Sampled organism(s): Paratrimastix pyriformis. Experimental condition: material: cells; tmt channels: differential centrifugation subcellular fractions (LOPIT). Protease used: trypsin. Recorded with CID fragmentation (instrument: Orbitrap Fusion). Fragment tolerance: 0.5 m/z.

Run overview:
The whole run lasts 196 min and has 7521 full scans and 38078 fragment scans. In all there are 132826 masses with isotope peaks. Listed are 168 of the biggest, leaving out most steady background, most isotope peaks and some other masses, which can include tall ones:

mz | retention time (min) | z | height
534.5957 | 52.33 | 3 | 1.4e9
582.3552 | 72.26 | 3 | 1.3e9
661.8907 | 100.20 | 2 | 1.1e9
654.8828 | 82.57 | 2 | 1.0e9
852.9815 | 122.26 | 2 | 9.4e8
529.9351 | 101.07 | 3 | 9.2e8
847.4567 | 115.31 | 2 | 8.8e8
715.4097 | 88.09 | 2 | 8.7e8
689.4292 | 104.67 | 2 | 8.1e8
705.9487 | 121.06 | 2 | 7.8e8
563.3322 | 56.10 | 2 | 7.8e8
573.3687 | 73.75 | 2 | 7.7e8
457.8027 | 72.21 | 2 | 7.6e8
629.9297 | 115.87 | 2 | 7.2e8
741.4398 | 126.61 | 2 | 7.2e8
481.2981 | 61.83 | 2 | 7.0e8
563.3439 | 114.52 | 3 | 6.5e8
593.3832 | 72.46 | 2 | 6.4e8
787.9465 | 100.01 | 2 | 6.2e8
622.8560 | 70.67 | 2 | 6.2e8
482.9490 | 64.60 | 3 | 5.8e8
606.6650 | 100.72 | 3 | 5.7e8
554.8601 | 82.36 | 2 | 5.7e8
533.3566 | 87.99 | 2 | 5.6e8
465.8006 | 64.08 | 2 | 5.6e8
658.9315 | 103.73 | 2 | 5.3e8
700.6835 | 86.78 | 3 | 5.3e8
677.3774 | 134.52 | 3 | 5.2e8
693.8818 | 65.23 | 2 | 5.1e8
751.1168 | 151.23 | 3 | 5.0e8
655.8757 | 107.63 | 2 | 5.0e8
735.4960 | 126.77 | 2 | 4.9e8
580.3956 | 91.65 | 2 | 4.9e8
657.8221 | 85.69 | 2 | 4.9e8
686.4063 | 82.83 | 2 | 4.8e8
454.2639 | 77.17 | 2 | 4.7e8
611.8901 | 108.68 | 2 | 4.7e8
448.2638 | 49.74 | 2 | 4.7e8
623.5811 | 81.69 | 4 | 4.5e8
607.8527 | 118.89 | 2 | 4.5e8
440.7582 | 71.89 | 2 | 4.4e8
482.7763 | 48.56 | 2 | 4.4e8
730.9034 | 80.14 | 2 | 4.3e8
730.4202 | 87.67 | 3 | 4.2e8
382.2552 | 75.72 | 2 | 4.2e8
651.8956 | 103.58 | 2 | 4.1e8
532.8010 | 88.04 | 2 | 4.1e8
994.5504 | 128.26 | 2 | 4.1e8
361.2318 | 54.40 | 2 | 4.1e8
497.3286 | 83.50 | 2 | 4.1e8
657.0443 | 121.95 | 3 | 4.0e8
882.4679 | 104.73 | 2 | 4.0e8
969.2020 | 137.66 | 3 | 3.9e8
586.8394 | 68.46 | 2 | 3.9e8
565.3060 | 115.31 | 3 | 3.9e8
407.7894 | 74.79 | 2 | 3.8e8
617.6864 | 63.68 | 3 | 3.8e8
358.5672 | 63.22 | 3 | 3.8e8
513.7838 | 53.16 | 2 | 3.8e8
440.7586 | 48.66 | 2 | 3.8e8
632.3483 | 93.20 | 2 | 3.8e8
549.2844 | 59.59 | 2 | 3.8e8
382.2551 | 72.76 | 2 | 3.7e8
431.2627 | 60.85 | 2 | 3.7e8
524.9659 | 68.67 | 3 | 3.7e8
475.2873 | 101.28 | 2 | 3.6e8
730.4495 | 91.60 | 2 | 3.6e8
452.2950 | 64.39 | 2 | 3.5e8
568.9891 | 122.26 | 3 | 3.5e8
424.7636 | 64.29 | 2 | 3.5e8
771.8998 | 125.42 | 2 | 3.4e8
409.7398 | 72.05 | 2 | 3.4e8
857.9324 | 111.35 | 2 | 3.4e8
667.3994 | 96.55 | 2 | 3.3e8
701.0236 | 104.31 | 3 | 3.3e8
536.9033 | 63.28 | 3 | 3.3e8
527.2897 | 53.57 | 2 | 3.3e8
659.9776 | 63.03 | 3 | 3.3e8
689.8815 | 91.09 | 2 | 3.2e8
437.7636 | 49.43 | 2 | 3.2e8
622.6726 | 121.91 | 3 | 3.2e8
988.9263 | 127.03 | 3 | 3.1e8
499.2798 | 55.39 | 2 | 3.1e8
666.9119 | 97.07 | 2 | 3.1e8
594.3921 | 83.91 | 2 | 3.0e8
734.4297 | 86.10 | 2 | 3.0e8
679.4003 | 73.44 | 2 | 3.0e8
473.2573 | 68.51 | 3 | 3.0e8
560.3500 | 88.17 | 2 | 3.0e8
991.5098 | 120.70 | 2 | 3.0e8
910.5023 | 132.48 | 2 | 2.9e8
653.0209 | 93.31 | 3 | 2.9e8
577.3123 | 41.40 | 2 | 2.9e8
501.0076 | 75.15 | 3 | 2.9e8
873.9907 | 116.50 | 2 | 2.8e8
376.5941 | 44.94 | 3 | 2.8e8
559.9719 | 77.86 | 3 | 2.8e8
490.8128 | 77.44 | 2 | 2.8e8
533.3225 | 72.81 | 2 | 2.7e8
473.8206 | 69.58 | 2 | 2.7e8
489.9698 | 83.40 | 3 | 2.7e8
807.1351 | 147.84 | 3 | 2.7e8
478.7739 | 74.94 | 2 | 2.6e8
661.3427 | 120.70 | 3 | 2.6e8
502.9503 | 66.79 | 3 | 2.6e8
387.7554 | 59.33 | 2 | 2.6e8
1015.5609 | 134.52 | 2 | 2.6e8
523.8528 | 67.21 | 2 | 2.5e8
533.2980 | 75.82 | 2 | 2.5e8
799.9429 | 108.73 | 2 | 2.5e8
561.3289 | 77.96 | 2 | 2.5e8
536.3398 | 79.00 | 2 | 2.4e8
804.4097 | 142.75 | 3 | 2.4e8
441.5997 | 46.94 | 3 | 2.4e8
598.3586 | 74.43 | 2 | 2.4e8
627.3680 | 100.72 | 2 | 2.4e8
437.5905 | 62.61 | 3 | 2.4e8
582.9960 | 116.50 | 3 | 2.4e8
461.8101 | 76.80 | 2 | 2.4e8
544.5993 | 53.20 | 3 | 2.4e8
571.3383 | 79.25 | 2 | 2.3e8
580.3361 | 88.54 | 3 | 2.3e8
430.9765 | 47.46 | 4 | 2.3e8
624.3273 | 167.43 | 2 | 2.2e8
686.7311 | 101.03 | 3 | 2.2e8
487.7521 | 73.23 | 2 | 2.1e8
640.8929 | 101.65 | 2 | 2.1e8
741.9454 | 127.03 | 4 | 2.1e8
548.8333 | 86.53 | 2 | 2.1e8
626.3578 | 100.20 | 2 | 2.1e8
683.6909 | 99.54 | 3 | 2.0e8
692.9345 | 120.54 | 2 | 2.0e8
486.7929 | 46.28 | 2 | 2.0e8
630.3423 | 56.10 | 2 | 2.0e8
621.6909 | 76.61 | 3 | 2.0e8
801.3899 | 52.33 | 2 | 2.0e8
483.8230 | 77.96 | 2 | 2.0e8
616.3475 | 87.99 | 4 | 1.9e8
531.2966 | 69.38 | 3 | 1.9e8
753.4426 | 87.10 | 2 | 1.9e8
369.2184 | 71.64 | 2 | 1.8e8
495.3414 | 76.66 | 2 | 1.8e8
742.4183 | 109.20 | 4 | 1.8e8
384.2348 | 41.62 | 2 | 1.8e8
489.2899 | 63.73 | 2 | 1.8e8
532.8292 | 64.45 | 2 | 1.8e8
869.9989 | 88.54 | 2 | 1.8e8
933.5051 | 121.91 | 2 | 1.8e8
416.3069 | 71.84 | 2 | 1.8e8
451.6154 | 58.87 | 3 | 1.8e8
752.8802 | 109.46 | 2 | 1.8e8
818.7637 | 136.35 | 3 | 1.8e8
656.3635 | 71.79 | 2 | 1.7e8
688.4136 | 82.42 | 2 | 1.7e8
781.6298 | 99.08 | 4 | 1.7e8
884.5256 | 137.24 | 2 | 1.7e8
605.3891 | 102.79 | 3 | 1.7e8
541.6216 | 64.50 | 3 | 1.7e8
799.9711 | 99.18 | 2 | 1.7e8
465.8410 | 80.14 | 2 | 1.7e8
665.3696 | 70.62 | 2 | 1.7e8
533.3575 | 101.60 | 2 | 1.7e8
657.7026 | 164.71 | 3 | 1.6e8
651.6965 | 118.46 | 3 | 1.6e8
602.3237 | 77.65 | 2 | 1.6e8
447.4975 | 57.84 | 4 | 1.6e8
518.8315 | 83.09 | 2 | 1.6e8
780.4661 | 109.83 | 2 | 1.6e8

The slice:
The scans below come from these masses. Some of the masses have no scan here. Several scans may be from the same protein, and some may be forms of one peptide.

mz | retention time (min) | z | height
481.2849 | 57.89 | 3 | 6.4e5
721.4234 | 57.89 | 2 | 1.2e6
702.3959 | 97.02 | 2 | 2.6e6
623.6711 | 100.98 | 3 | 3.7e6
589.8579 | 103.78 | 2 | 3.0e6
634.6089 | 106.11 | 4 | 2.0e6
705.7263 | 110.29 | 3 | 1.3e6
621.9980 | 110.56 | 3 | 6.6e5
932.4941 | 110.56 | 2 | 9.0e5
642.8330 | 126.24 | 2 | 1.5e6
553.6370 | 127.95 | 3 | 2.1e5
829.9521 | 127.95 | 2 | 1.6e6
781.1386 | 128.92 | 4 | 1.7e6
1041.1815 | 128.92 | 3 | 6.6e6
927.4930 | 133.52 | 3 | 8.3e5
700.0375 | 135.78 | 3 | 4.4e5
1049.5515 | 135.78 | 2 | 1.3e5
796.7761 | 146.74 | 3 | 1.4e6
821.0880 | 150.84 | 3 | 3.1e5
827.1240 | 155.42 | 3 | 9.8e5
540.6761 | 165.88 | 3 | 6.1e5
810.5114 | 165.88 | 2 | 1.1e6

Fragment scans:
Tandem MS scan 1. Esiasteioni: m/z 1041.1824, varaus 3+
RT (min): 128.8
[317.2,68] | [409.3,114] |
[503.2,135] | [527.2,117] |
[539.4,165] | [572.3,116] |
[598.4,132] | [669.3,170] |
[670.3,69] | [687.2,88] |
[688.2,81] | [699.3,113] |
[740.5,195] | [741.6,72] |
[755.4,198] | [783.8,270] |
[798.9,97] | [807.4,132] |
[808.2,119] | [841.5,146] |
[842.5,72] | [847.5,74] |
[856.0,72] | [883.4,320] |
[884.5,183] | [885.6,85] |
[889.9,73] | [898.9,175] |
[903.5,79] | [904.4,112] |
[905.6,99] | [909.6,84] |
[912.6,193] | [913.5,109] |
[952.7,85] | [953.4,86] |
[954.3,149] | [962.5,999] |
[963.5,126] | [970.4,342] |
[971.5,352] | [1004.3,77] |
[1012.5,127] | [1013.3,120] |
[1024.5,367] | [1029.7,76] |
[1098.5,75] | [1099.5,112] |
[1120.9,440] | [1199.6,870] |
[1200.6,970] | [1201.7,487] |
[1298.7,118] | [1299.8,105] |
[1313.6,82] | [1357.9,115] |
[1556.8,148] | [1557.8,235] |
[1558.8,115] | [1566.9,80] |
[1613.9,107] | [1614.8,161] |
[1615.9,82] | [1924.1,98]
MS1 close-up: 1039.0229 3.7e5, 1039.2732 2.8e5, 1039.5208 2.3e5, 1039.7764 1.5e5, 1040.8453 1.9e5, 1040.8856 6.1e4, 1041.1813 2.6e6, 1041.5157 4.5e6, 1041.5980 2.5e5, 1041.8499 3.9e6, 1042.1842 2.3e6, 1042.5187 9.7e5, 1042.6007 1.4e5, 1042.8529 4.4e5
Fragment assignments:
409.3,y3 +SFR
572.3,y4 +Y
687.2,y5 +D
883.4,y7 +PV
970.4,y8 +S
1098.5,y9 +Q
1199.6,y10 +T
1298.7,y11 +V
783.8,y14 2+ +GPL
317.2,b1 +[TMT6plex]-S
527.2,b3 +PL
598.4,b4 +A
740.5,b6 +AA
841.5,b7 +T
1313.6,b12
1556.8,b14 +DQ
1613.9,b15 +G
807.4,b15 2+
856.0,b16 2+ +P
912.6,b17 2+ +L
903.5,b17-H2O 2+
669.3,b5 or y5-H2O
1012.5,b9 or b19 2+
741.6,b6 isotope
842.5,b7 isotope
884.5,y7 isotope
1299.8,y11 isotope
Top candidate: [TMT6plex]-SPLAAATGNGDEDQGPLVTQSPVDYSFR - 0.99

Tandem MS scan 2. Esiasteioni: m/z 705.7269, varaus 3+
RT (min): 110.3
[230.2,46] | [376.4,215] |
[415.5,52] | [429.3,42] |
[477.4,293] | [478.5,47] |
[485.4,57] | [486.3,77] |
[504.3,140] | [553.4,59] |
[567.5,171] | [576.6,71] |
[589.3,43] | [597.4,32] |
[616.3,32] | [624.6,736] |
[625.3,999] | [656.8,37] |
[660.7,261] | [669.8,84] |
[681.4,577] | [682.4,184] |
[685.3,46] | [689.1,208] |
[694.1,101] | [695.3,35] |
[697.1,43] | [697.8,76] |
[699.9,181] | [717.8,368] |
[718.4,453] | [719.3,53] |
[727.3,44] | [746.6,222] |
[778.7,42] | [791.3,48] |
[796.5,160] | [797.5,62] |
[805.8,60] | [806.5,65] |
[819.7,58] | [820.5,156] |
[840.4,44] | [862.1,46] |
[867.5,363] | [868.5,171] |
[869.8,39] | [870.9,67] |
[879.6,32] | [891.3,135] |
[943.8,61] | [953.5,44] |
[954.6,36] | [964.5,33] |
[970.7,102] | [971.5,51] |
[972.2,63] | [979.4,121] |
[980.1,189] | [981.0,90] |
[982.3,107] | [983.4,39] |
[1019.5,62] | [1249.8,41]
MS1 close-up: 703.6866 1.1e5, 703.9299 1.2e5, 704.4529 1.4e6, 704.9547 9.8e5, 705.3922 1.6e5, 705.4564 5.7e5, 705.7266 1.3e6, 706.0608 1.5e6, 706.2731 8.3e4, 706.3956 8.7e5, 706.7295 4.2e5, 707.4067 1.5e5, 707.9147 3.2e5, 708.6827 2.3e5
Fragment assignments:
376.4,y1 +K[TMT6plex]
477.4,y2 +T
681.4,y4 +GF
796.5,y5 +D
867.5,y6 +A
597.4,b3 +[TMT6plex]-NRP
429.3,b5 2+ +FL
970.7,b6 +L
567.5,b7 2+ +Y
625.3,b8 2+ +D
660.7,b9 2+ +A
718.4,b10 2+ +D
746.6,b11 2+ +G
964.5,y7-H2O
953.5,b6-NH3
699.9,prec-H2O 3+
478.5,y2 isotope
682.4,y4 isotope
797.5,y5 isotope
868.5,y6 isotope
971.5,b6 isotope
Top candidate: [TMT6plex]-NRPFLLYDADGFTK[TMT6plex] - 0.99

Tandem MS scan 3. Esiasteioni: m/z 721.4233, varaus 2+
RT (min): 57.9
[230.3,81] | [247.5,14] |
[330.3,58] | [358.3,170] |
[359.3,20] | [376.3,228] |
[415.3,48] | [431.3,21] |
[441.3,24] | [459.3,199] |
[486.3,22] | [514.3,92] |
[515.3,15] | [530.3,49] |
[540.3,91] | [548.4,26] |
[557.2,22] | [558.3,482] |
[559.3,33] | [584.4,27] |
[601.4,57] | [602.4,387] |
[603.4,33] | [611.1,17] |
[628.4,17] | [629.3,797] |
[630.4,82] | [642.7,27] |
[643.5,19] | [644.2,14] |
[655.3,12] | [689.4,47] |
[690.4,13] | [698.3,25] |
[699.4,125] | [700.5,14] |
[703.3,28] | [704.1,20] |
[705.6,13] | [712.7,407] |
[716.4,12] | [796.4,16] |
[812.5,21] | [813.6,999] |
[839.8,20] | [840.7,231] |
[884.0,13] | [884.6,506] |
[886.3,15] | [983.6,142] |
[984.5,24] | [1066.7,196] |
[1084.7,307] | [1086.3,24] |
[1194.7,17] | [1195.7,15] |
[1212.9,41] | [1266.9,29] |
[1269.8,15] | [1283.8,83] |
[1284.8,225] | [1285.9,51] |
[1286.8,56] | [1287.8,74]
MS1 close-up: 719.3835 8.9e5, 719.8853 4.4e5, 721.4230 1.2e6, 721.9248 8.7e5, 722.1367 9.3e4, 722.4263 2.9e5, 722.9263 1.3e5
Fragment assignments:
376.3,y1 +K[TMT6plex]
602.4,y3 +PE
813.6,y5 +PN
884.6,y6 +A
983.6,y7 +V
1084.7,y8 +T
358.3,b1 +[TMT6plex]-Q
459.3,b2 +T
558.3,b3 +V
629.3,b4 +A
840.7,b6 +PN
1066.7,b8 +PE
584.4,y3-H2O
699.4,y4-NH3
441.3,b2-H2O
540.3,b3-H2O
330.3,a1
431.3,a2
530.3,a3
601.4,a4
812.5,a6
712.7,prec-H2O 2+
559.3,b3 isotope
603.4,y3 isotope
630.4,b4 isotope
700.5,y4-NH3 isotope
984.5,y7 isotope
Top candidate: [TMT6plex]-QTVAPNPEK[TMT6plex] - 0.99

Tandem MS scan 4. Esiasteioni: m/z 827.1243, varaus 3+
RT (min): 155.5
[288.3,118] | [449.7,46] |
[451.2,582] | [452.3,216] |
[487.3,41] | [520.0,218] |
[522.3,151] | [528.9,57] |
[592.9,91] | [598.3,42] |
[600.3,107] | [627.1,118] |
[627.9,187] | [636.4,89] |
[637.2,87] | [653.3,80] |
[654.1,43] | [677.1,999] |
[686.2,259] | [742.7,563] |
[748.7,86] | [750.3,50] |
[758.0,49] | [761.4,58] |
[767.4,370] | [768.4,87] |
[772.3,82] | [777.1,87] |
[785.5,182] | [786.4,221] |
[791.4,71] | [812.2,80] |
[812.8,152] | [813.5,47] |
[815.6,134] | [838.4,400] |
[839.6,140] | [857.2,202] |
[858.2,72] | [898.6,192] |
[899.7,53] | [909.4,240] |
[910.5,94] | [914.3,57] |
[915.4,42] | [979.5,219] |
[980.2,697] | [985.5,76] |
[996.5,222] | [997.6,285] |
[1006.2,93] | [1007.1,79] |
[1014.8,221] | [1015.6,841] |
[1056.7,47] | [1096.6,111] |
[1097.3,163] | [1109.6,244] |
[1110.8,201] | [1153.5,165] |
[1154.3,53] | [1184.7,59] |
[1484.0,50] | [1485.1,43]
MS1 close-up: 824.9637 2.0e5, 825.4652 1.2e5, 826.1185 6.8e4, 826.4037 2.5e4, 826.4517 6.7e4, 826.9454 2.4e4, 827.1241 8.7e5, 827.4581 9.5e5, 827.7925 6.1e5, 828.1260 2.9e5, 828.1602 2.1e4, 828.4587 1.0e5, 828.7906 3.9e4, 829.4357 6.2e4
Fragment assignments:
288.3,y2 +LR
451.2,y3 +Y
522.3,y4 +A
653.3,y5 +M
767.4,y6 +N
838.4,y7 +A
909.4,y8 +A
996.5,y9 +S
1109.6,y10 +L
791.4,y15 2+
487.3,b3 +[TMT6plex]-ASV
600.3,b4 +L
785.5,b6 +GQ
898.6,b7 +L
985.5,b8 +S
1056.7,b9 +A
528.9,b9 2+
1184.7,b10 +Q
592.9,b10 2+
686.2,b12 2+ +SV
1484.0,b13 +L
742.7,b13 2+
786.4,b14 2+ +S
857.2,b16 2+ +AA
914.3,b17 2+ +N
1096.6,b20 2+ +MAY
1153.5,b21 2+ +L
750.3,y6-NH3
677.1,b12-H2O 2+
777.1,b14-H2O 2+
1006.2,b19-H2O 2+
636.4,b11 2+ or y5-NH3
979.5,y9-NH3 or b18 2+
452.3,y3 isotope
654.1,y5 isotope
768.4,y6 isotope
839.6,y7 isotope
899.7,b7 isotope
910.5,y8 isotope
1110.8,y10 isotope
1485.1,b13 isotope
Top candidate: [TMT6plex]-ASVLGQLSAQSVLSAANMAYLR - 0.99

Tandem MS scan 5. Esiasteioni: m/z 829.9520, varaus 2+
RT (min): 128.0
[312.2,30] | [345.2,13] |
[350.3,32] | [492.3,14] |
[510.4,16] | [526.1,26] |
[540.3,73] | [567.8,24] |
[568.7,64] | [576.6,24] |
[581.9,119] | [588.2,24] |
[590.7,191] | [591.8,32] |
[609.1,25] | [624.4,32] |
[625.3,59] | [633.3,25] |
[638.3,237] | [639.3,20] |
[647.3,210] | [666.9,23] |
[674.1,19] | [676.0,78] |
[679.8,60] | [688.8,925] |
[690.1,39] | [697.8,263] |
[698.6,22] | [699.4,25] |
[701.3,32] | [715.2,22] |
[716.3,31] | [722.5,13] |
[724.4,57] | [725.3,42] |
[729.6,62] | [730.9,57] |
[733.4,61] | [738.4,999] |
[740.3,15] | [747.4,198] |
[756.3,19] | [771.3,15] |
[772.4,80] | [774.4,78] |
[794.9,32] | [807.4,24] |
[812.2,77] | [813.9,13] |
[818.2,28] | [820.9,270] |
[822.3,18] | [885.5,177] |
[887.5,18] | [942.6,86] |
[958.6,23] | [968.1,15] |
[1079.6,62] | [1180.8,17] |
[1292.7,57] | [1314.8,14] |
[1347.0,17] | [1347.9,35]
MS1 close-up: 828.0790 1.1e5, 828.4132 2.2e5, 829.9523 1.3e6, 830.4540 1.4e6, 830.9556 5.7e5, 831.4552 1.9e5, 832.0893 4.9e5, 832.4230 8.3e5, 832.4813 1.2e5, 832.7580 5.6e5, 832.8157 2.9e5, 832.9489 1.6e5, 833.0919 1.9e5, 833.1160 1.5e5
Fragment assignments:
774.4,y7
958.6,y9 +AI
345.2,b1 +[TMT6plex]-D
588.2,b3 +NE
701.3,b4 +L
772.4,b5 +A
885.5,b6 +I
942.6,b7 +G
1079.6,b8 +H
590.7,b9 2+ +T
647.3,b10 2+ +L
697.8,b11 2+ +T
747.4,b12 2+ +V
699.4,y6-H2O
581.9,b9-H2O 2+
688.8,b11-H2O 2+
738.4,b12-H2O 2+
820.9,prec-H2O 2+
Top candidate: [TMT6plex]-DNELAIGHTLTVF - 0.99

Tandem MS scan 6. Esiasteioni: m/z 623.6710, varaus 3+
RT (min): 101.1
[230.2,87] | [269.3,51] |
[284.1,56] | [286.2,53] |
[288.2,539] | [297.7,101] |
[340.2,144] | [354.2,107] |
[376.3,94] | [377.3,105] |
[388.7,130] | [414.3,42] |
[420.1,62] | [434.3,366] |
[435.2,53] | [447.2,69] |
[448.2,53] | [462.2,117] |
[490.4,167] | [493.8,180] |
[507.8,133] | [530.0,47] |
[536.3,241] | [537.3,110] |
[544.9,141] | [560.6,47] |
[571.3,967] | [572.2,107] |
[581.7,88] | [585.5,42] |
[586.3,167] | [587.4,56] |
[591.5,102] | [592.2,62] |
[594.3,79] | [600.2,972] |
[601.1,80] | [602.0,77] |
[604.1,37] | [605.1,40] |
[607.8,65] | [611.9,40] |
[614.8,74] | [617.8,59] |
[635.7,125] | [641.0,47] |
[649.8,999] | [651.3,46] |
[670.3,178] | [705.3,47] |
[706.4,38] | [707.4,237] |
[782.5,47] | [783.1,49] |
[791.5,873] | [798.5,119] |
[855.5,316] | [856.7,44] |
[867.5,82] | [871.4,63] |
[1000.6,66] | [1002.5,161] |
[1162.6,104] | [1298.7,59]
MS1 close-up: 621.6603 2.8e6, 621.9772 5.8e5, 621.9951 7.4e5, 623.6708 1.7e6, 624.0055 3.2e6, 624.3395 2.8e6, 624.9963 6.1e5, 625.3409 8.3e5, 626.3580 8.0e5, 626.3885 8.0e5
Fragment assignments:
288.2,y2 +LR
571.3,y5 +PAD
286.2,y5 2+
670.3,y6 +V
798.5,y7 +Q
855.5,y8 +G
1002.5,y9 +F
1162.6,y10 +C[Carbamidomethyl]
581.7,y10 2+
269.3,b3 2+ +[TMT6plex]-LGH
594.3,b4 +G
297.7,b4 2+
707.4,b5 +I
354.2,b5 2+
867.5,b6 +C[Carbamidomethyl]
434.3,b6 2+
507.8,b7 2+ +F
536.3,b8 2+ +G
600.2,b9 2+ +Q
1298.7,b10 +V
649.8,b10 2+
791.5,b13 2+ +PAD
591.5,b9-H2O 2+
641.0,b10-H2O 2+
782.5,b13-H2O 2+
572.2,y5 isotope
856.7,y8 isotope
Top candidate: [TMT6plex]-LGHGIC[Carbamidomethyl]FGQVPADLR - 0.99

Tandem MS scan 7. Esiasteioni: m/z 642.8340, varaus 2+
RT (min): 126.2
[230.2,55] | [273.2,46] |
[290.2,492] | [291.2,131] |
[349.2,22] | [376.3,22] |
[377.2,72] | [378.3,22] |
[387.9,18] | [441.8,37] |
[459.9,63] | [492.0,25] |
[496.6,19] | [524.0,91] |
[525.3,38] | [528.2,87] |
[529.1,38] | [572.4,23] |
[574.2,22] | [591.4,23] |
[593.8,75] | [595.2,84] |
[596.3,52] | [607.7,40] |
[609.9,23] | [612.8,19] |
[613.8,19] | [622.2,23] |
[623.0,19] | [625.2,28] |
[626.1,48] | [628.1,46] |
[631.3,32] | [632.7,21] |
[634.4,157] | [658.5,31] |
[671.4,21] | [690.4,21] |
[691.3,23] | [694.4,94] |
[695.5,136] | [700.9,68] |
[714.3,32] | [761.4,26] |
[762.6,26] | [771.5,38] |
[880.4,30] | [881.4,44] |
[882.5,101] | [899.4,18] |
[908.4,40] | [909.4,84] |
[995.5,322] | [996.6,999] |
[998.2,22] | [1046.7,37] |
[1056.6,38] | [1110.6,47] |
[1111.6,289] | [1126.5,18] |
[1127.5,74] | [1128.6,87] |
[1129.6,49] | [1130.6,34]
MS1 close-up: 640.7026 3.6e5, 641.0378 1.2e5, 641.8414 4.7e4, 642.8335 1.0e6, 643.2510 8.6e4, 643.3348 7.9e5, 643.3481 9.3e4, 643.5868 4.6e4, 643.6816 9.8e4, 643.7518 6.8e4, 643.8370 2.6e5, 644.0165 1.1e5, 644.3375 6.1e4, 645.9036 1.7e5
Fragment assignments:
290.2,y2 +DR
591.4,y4 +WD
690.4,y5 +V
761.4,y6 +A
908.4,y7 +F
377.2,b1 +[TMT6plex]-F
595.2,b3 +FA
694.4,b4 +V
880.4,b5 +W
995.5,b6 +D
1110.6,b7 +D
273.2,y2-NH3
574.2,y4-NH3
349.2,a1
378.3,b1 isotope
Top candidate: [TMT6plex]-FFAVWDDR - 0.99

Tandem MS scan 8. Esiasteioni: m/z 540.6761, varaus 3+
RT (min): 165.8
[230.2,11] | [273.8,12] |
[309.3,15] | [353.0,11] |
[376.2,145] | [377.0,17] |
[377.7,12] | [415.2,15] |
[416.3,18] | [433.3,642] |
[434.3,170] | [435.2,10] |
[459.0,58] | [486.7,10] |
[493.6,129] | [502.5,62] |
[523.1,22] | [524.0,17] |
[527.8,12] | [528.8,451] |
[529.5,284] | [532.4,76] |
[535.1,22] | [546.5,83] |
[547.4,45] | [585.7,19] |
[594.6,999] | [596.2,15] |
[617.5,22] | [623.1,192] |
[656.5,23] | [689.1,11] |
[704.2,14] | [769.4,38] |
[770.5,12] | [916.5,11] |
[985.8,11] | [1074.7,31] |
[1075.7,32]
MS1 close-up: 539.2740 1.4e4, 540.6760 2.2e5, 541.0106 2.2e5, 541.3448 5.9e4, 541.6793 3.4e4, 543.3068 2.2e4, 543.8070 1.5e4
Fragment assignments:
376.2,y1 +K[TMT6plex]
433.3,y2 +G
546.5,y3 +I
617.5,y4 +A
656.5,b4
769.4,b5 +L
459.0,b6 2+ +F
502.5,b7 2+ +S
1074.7,b8 +A
594.6,b9 2+ +I
623.1,b10 2+ +G
493.6,b7-H2O 2+
528.8,b8-H2O 2+
434.3,y2 isotope
770.5,b5 isotope
Top candidate: [TMT6plex]-VVLDLFSAIGK[TMT6plex] - 0.99

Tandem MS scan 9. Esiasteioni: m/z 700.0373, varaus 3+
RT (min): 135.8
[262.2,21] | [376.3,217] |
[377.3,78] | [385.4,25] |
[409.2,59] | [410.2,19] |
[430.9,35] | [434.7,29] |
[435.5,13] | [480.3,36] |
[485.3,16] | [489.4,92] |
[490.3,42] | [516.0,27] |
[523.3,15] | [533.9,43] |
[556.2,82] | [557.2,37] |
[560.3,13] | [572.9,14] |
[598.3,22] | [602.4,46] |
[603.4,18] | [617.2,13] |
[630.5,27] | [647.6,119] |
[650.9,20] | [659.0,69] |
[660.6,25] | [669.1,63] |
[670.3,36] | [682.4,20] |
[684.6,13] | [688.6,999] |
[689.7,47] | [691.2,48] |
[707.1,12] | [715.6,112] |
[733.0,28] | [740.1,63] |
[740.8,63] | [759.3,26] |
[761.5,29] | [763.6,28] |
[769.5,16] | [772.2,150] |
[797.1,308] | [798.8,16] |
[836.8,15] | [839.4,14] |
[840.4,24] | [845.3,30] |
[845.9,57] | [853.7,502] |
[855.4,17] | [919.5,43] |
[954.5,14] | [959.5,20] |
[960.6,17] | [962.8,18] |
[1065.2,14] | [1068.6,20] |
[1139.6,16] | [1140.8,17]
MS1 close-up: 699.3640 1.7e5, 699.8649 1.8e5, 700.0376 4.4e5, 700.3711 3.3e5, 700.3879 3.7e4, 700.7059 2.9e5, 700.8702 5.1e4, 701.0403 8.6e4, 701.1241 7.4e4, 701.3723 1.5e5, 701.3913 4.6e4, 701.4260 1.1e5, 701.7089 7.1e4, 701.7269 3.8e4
Fragment assignments:
262.2,y2 +SR
409.2,y3 +F
556.2,y4 +F
1068.6,y9
959.5,b7
630.5,b10 2+ +AND
659.0,b11 2+ +G
715.6,b12 2+ +L
772.2,b13 2+ +L
410.2,y3 isotope
557.2,y4 isotope
Top candidate: [TMT6plex]-IAASQC[Carbamidomethyl]VANDGLLFFSR - 0.90

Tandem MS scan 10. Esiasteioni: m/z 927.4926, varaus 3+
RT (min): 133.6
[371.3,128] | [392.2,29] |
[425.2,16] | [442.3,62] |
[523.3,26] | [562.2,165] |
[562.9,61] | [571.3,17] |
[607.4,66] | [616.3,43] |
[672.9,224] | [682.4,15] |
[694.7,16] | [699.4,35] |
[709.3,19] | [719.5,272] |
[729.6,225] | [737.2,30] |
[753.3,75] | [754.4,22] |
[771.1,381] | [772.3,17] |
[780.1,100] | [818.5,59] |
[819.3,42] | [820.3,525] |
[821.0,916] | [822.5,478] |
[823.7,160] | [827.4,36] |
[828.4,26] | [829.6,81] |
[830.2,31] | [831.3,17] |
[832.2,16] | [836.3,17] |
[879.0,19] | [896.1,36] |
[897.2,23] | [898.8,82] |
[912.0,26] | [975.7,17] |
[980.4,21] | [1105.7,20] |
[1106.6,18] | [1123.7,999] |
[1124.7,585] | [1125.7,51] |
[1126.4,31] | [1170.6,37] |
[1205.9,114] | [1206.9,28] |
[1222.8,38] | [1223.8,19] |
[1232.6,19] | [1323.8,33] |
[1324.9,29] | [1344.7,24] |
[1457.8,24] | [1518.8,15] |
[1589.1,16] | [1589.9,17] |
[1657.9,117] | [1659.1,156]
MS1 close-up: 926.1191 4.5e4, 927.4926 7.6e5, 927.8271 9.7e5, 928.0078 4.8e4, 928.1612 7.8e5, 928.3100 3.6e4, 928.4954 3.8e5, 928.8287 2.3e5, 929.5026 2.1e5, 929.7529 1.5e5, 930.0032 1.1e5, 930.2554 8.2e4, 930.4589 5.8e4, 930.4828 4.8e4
Fragment assignments:
371.3,y3 +PVR
442.3,y4 +A
571.3,y5 +E
699.4,y6 +Q
827.4,y7 +Q
1123.7,y11
1222.8,y12 +V
1323.8,y13 +T
980.4,y20 2+
562.2,b3 +[TMT6plex]-GC[Carbamidomethyl]D
822.5,b5 +FI
616.3,b10 2+
1344.7,b11 +L
672.9,b11 2+
1457.8,b12 +I
729.6,b12 2+
780.1,b13 2+ +T
1657.9,b14 +V
829.6,b14 2+
1205.9,b22 2+
771.1,b13-H2O 2+
820.3,b14-H2O 2+
1124.7,y11 isotope
1223.8,y12 isotope
1324.9,y13 isotope
Top candidate: [TMT6plex]-GC[Carbamidomethyl]DFIPPGSALITVPGAAQQEAPVR - 0.99

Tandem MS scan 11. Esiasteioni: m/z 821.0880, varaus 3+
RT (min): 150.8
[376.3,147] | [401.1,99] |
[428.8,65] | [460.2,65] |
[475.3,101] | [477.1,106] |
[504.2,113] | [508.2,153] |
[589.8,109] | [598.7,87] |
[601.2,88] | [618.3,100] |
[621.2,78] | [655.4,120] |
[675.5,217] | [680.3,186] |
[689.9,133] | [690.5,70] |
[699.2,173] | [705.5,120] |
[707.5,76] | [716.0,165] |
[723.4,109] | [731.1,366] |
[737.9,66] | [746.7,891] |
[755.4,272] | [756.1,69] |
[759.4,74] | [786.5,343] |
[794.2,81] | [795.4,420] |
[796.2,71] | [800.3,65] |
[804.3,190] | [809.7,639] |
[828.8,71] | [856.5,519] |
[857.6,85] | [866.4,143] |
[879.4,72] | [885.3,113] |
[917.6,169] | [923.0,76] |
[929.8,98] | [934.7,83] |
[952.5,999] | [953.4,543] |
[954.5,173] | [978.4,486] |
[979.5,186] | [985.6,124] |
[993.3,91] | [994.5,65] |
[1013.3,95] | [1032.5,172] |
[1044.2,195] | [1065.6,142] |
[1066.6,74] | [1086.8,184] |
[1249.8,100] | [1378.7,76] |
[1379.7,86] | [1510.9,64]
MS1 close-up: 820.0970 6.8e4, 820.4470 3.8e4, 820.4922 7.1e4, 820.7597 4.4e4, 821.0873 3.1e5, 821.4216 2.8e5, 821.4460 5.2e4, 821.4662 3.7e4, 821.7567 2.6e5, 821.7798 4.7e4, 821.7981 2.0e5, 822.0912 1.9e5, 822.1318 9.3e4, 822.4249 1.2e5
Fragment assignments:
508.2,y4
952.5,y8
723.4,b5
879.4,b7 +VG
978.4,b8 +V
655.4,b11 2+ +SDE
755.4,b13 2+ +SL
1013.3,b18 2+
1086.8,b19 2+ +F
1379.7,y12-NH3
746.7,b13-H2O 2+
795.4,b14-H2O 2+
689.9,b12-H2O 2+ or y12-H2O 2+
699.2,y12 2+ or b12 2+
1065.6,y9 or b9
953.4,y8 isotope
979.5,b8 isotope
Top candidate: [TMT6plex]-SFASTVGVSDESLPSFIAFDR - 0.90

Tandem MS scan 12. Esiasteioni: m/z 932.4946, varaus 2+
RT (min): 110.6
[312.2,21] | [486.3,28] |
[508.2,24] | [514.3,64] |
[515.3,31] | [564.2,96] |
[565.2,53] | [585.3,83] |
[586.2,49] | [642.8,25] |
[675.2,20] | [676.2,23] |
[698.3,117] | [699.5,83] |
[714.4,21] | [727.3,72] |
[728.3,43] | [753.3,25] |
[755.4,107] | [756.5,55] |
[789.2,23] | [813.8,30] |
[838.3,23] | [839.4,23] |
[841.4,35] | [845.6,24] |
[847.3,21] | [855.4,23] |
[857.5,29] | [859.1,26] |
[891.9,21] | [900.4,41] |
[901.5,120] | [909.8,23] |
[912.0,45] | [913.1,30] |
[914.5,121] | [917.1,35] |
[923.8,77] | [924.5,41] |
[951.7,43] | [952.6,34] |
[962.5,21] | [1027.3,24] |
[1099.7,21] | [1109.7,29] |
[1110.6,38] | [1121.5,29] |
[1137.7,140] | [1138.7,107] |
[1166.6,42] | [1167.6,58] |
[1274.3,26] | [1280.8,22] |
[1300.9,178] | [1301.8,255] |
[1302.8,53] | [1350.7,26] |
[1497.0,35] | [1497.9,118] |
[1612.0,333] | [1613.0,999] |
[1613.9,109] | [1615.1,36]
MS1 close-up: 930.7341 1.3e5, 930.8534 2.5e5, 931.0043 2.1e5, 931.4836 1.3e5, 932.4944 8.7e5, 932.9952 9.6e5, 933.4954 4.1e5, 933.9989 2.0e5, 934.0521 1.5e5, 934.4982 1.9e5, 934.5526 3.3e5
Fragment assignments:
564.2,y5
727.3,y6 +Y
1166.6,y11
1350.7,y13 +AL
514.3,b3 +[TMT6plex]-ANV
585.3,b4 +A
698.3,b5 +L
755.4,b6 +G
951.7,b8 +PV
1137.7,b10 +GE
1612.0,b14
838.3,y7-H2O
486.3,a3
728.3,y6 isotope
756.5,b6 isotope
1138.7,b10 isotope
Top candidate: [TMT6plex]-ANVALGPVGEYPVDPH - 0.99

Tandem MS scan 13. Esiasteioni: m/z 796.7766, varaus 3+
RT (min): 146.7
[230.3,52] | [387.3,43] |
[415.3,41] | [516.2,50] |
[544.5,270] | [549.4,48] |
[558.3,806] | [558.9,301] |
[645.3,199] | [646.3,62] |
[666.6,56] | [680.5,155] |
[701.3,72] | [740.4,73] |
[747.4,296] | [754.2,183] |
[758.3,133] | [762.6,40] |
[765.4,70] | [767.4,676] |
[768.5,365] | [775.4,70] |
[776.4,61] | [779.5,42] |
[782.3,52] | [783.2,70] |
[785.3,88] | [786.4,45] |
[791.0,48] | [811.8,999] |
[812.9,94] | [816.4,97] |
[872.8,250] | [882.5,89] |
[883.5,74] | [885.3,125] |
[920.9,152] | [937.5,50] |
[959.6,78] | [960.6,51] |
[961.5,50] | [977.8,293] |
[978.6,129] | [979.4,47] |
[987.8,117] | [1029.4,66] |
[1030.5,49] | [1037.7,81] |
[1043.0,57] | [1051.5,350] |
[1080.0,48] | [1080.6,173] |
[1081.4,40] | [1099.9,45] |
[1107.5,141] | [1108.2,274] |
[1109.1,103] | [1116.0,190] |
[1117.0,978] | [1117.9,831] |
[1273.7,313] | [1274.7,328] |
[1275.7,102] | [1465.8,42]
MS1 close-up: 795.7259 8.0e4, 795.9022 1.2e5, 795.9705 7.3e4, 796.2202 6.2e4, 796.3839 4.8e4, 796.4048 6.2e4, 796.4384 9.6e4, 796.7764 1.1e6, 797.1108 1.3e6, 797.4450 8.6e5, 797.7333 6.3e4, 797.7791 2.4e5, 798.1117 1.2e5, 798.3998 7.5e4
Fragment assignments:
549.4,y4
767.4,y6 +FA
882.5,y7 +D
1029.4,y8 +F
1273.7,y10 +PF
816.4,y11 2+ +K[TMT6plex]
544.5,y11 3+
872.8,y12 2+ +L
987.8,y14 2+ +TE
415.3,b2 +[TMT6plex]-GQ
516.2,b3 +T
645.3,b4 +E
758.3,b5 +L
558.3,b6 2+ +K[TMT6plex]
680.5,b8 2+ +PF
754.2,b9 2+ +F
811.8,b10 2+ +D
885.3,b11 2+ +F
920.9,b12 2+ +A
977.8,b13 2+ +N
1107.5,b15 2+ +FI
978.6,y14-H2O 2+
740.4,b5-H2O
387.3,a2
1051.5,y15 2+ or b14 2+
791.0,prec-H2O 3+
646.3,b4 isotope
768.5,y6 isotope
1030.5,y8 isotope
Top candidate: [TMT6plex]-GQTELK[TMT6plex]PFFDFANFIR - 0.99

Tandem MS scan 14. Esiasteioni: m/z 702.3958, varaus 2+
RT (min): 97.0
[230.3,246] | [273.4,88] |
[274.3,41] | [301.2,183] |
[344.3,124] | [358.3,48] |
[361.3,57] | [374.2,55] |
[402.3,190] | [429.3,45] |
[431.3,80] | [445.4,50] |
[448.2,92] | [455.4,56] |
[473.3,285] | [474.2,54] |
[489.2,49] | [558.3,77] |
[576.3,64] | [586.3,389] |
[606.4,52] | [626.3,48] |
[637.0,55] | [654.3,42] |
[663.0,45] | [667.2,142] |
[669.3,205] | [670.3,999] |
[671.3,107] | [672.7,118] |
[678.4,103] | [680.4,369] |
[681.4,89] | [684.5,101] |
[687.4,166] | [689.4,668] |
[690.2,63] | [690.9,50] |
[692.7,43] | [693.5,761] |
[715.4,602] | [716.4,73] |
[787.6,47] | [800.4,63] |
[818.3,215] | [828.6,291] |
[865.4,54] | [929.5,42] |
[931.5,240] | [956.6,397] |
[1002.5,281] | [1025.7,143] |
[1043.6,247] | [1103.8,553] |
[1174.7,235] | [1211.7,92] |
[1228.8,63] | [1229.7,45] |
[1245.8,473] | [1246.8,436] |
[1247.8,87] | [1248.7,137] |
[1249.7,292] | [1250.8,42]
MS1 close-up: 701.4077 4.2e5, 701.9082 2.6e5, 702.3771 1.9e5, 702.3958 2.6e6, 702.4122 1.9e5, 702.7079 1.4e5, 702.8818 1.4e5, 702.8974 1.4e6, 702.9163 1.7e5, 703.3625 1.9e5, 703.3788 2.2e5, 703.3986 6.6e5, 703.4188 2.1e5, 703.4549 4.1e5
Fragment assignments:
361.3,y2 +WR
448.2,y3 +S
576.3,y4 +Q
689.4,y5 +L
818.3,y6 +E
931.5,y7 +I
1002.5,y8 +A
1103.8,y9 +T
301.2,b1 +[TMT6plex]-A
402.3,b2 +T
473.3,b3 +A
586.3,b4 +I
715.4,b5 +E
828.6,b6 +L
956.6,b7 +Q
1043.6,b8 +S
1229.7,b9 +W
344.3,y2-NH3
431.3,y3-NH3
800.4,y6-H2O
455.4,b3-H2O
1211.7,b9-H2O
374.2,a2
445.4,a3
687.4,a5
693.5,prec-H2O 2+
474.2,b3 isotope
690.2,y5 isotope
716.4,b5 isotope
Top candidate: [TMT6plex]-ATAIELQSWR - 0.99

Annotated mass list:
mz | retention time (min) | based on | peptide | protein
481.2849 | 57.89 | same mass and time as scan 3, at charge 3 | [TMT6plex]-QTVAPNPEK[TMT6plex] | Flagellar protofilament ribbon protein rib74 (A0ABQ8UEV6)
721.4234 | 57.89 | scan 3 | [TMT6plex]-QTVAPNPEK[TMT6plex] | Flagellar protofilament ribbon protein rib74 (A0ABQ8UEV6)
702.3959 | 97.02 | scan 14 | [TMT6plex]-ATAIELQSWR | Serine/threonine-protein kinase EDR1 (A0ABQ8UST4)
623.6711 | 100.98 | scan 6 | [TMT6plex]-LGHGIC[Carbamidomethyl]FGQVPADLR | Serine/threonine-protein kinase EDR1 (A0ABQ8UST4)
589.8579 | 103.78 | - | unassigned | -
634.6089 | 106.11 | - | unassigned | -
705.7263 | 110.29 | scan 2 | [TMT6plex]-NRPFLLYDADGFTK[TMT6plex] | Flagellar protofilament ribbon protein rib74 (A0ABQ8UEV6)
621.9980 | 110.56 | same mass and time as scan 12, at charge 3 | [TMT6plex]-ANVALGPVGEYPVDPH | Flagellar protofilament ribbon protein rib74 (A0ABQ8UEV6)
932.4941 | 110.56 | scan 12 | [TMT6plex]-ANVALGPVGEYPVDPH | Flagellar protofilament ribbon protein rib74 (A0ABQ8UEV6)
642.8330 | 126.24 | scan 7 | [TMT6plex]-FFAVWDDR | Flagellar protofilament ribbon protein rib74 (A0ABQ8UEV6)
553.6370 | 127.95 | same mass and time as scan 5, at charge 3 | [TMT6plex]-DNELAIGHTLTVF | Flagellar protofilament ribbon protein rib74 (A0ABQ8UEV6)
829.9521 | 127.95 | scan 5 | [TMT6plex]-DNELAIGHTLTVF | Flagellar protofilament ribbon protein rib74 (A0ABQ8UEV6)
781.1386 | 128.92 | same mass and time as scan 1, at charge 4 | [TMT6plex]-SPLAAATGNGDEDQGPLVTQSPVDYSFR | EGF-like domain-containing protein (A0ABQ8UNW8)
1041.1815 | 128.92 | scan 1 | [TMT6plex]-SPLAAATGNGDEDQGPLVTQSPVDYSFR | EGF-like domain-containing protein (A0ABQ8UNW8)
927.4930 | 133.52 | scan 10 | [TMT6plex]-GC[Carbamidomethyl]DFIPPGSALITVPGAAQQEAPVR | Flagellar protofilament ribbon protein rib74 (A0ABQ8UEV6)
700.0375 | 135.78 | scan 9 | [TMT6plex]-IAASQC[Carbamidomethyl]VANDGLLFFSR | Serine/threonine-protein kinase EDR1 (A0ABQ8UST4)
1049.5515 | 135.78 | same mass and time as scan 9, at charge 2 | [TMT6plex]-IAASQC[Carbamidomethyl]VANDGLLFFSR | Serine/threonine-protein kinase EDR1 (A0ABQ8UST4)
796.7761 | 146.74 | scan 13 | [TMT6plex]-GQTELK[TMT6plex]PFFDFANFIR | Serine/threonine-protein kinase EDR1 (A0ABQ8UST4)
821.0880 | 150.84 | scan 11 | [TMT6plex]-SFASTVGVSDESLPSFIAFDR | Flagellar protofilament ribbon protein rib74 (A0ABQ8UEV6)
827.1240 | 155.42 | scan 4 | [TMT6plex]-ASVLGQLSAQSVLSAANMAYLR | EGF-like domain-containing protein (A0ABQ8UNW8)
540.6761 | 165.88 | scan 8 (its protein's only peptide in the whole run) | [TMT6plex]-VVLDLFSAIGK[TMT6plex] | Uncharacterized protein (A0ABQ8U9E8) (rests on one peptide)
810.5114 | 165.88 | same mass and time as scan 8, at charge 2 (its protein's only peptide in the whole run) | [TMT6plex]-VVLDLFSAIGK[TMT6plex] | Uncharacterized protein (A0ABQ8U9E8) (rests on one peptide)

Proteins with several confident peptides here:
- Scans 1 and 4: 2 peptides of EGF-like domain-containing protein (PAPYR_5007, A0ABQ8UNW8). These scans cover residues 447-468 and 579-606 of its 684 residues.
- Scans 2, 3, 5, 7, 10, 11 and 12: 7 peptides of Flagellar protofilament ribbon protein rib74 (PAPYR_6646, A0ABQ8UEV6). These scans cover residues 67-87, 191-206, 219-227, 243-250, 284-310 and 482-506 of its 622 residues.
- Scans 6, 9, 13 and 14: 4 peptides of Serine/threonine-protein kinase EDR1 (PAPYR_1364, A0ABQ8UST4). These scans cover residues 181-196, 247-261, 993-1009 and 1744-1753 of its 3339 residues.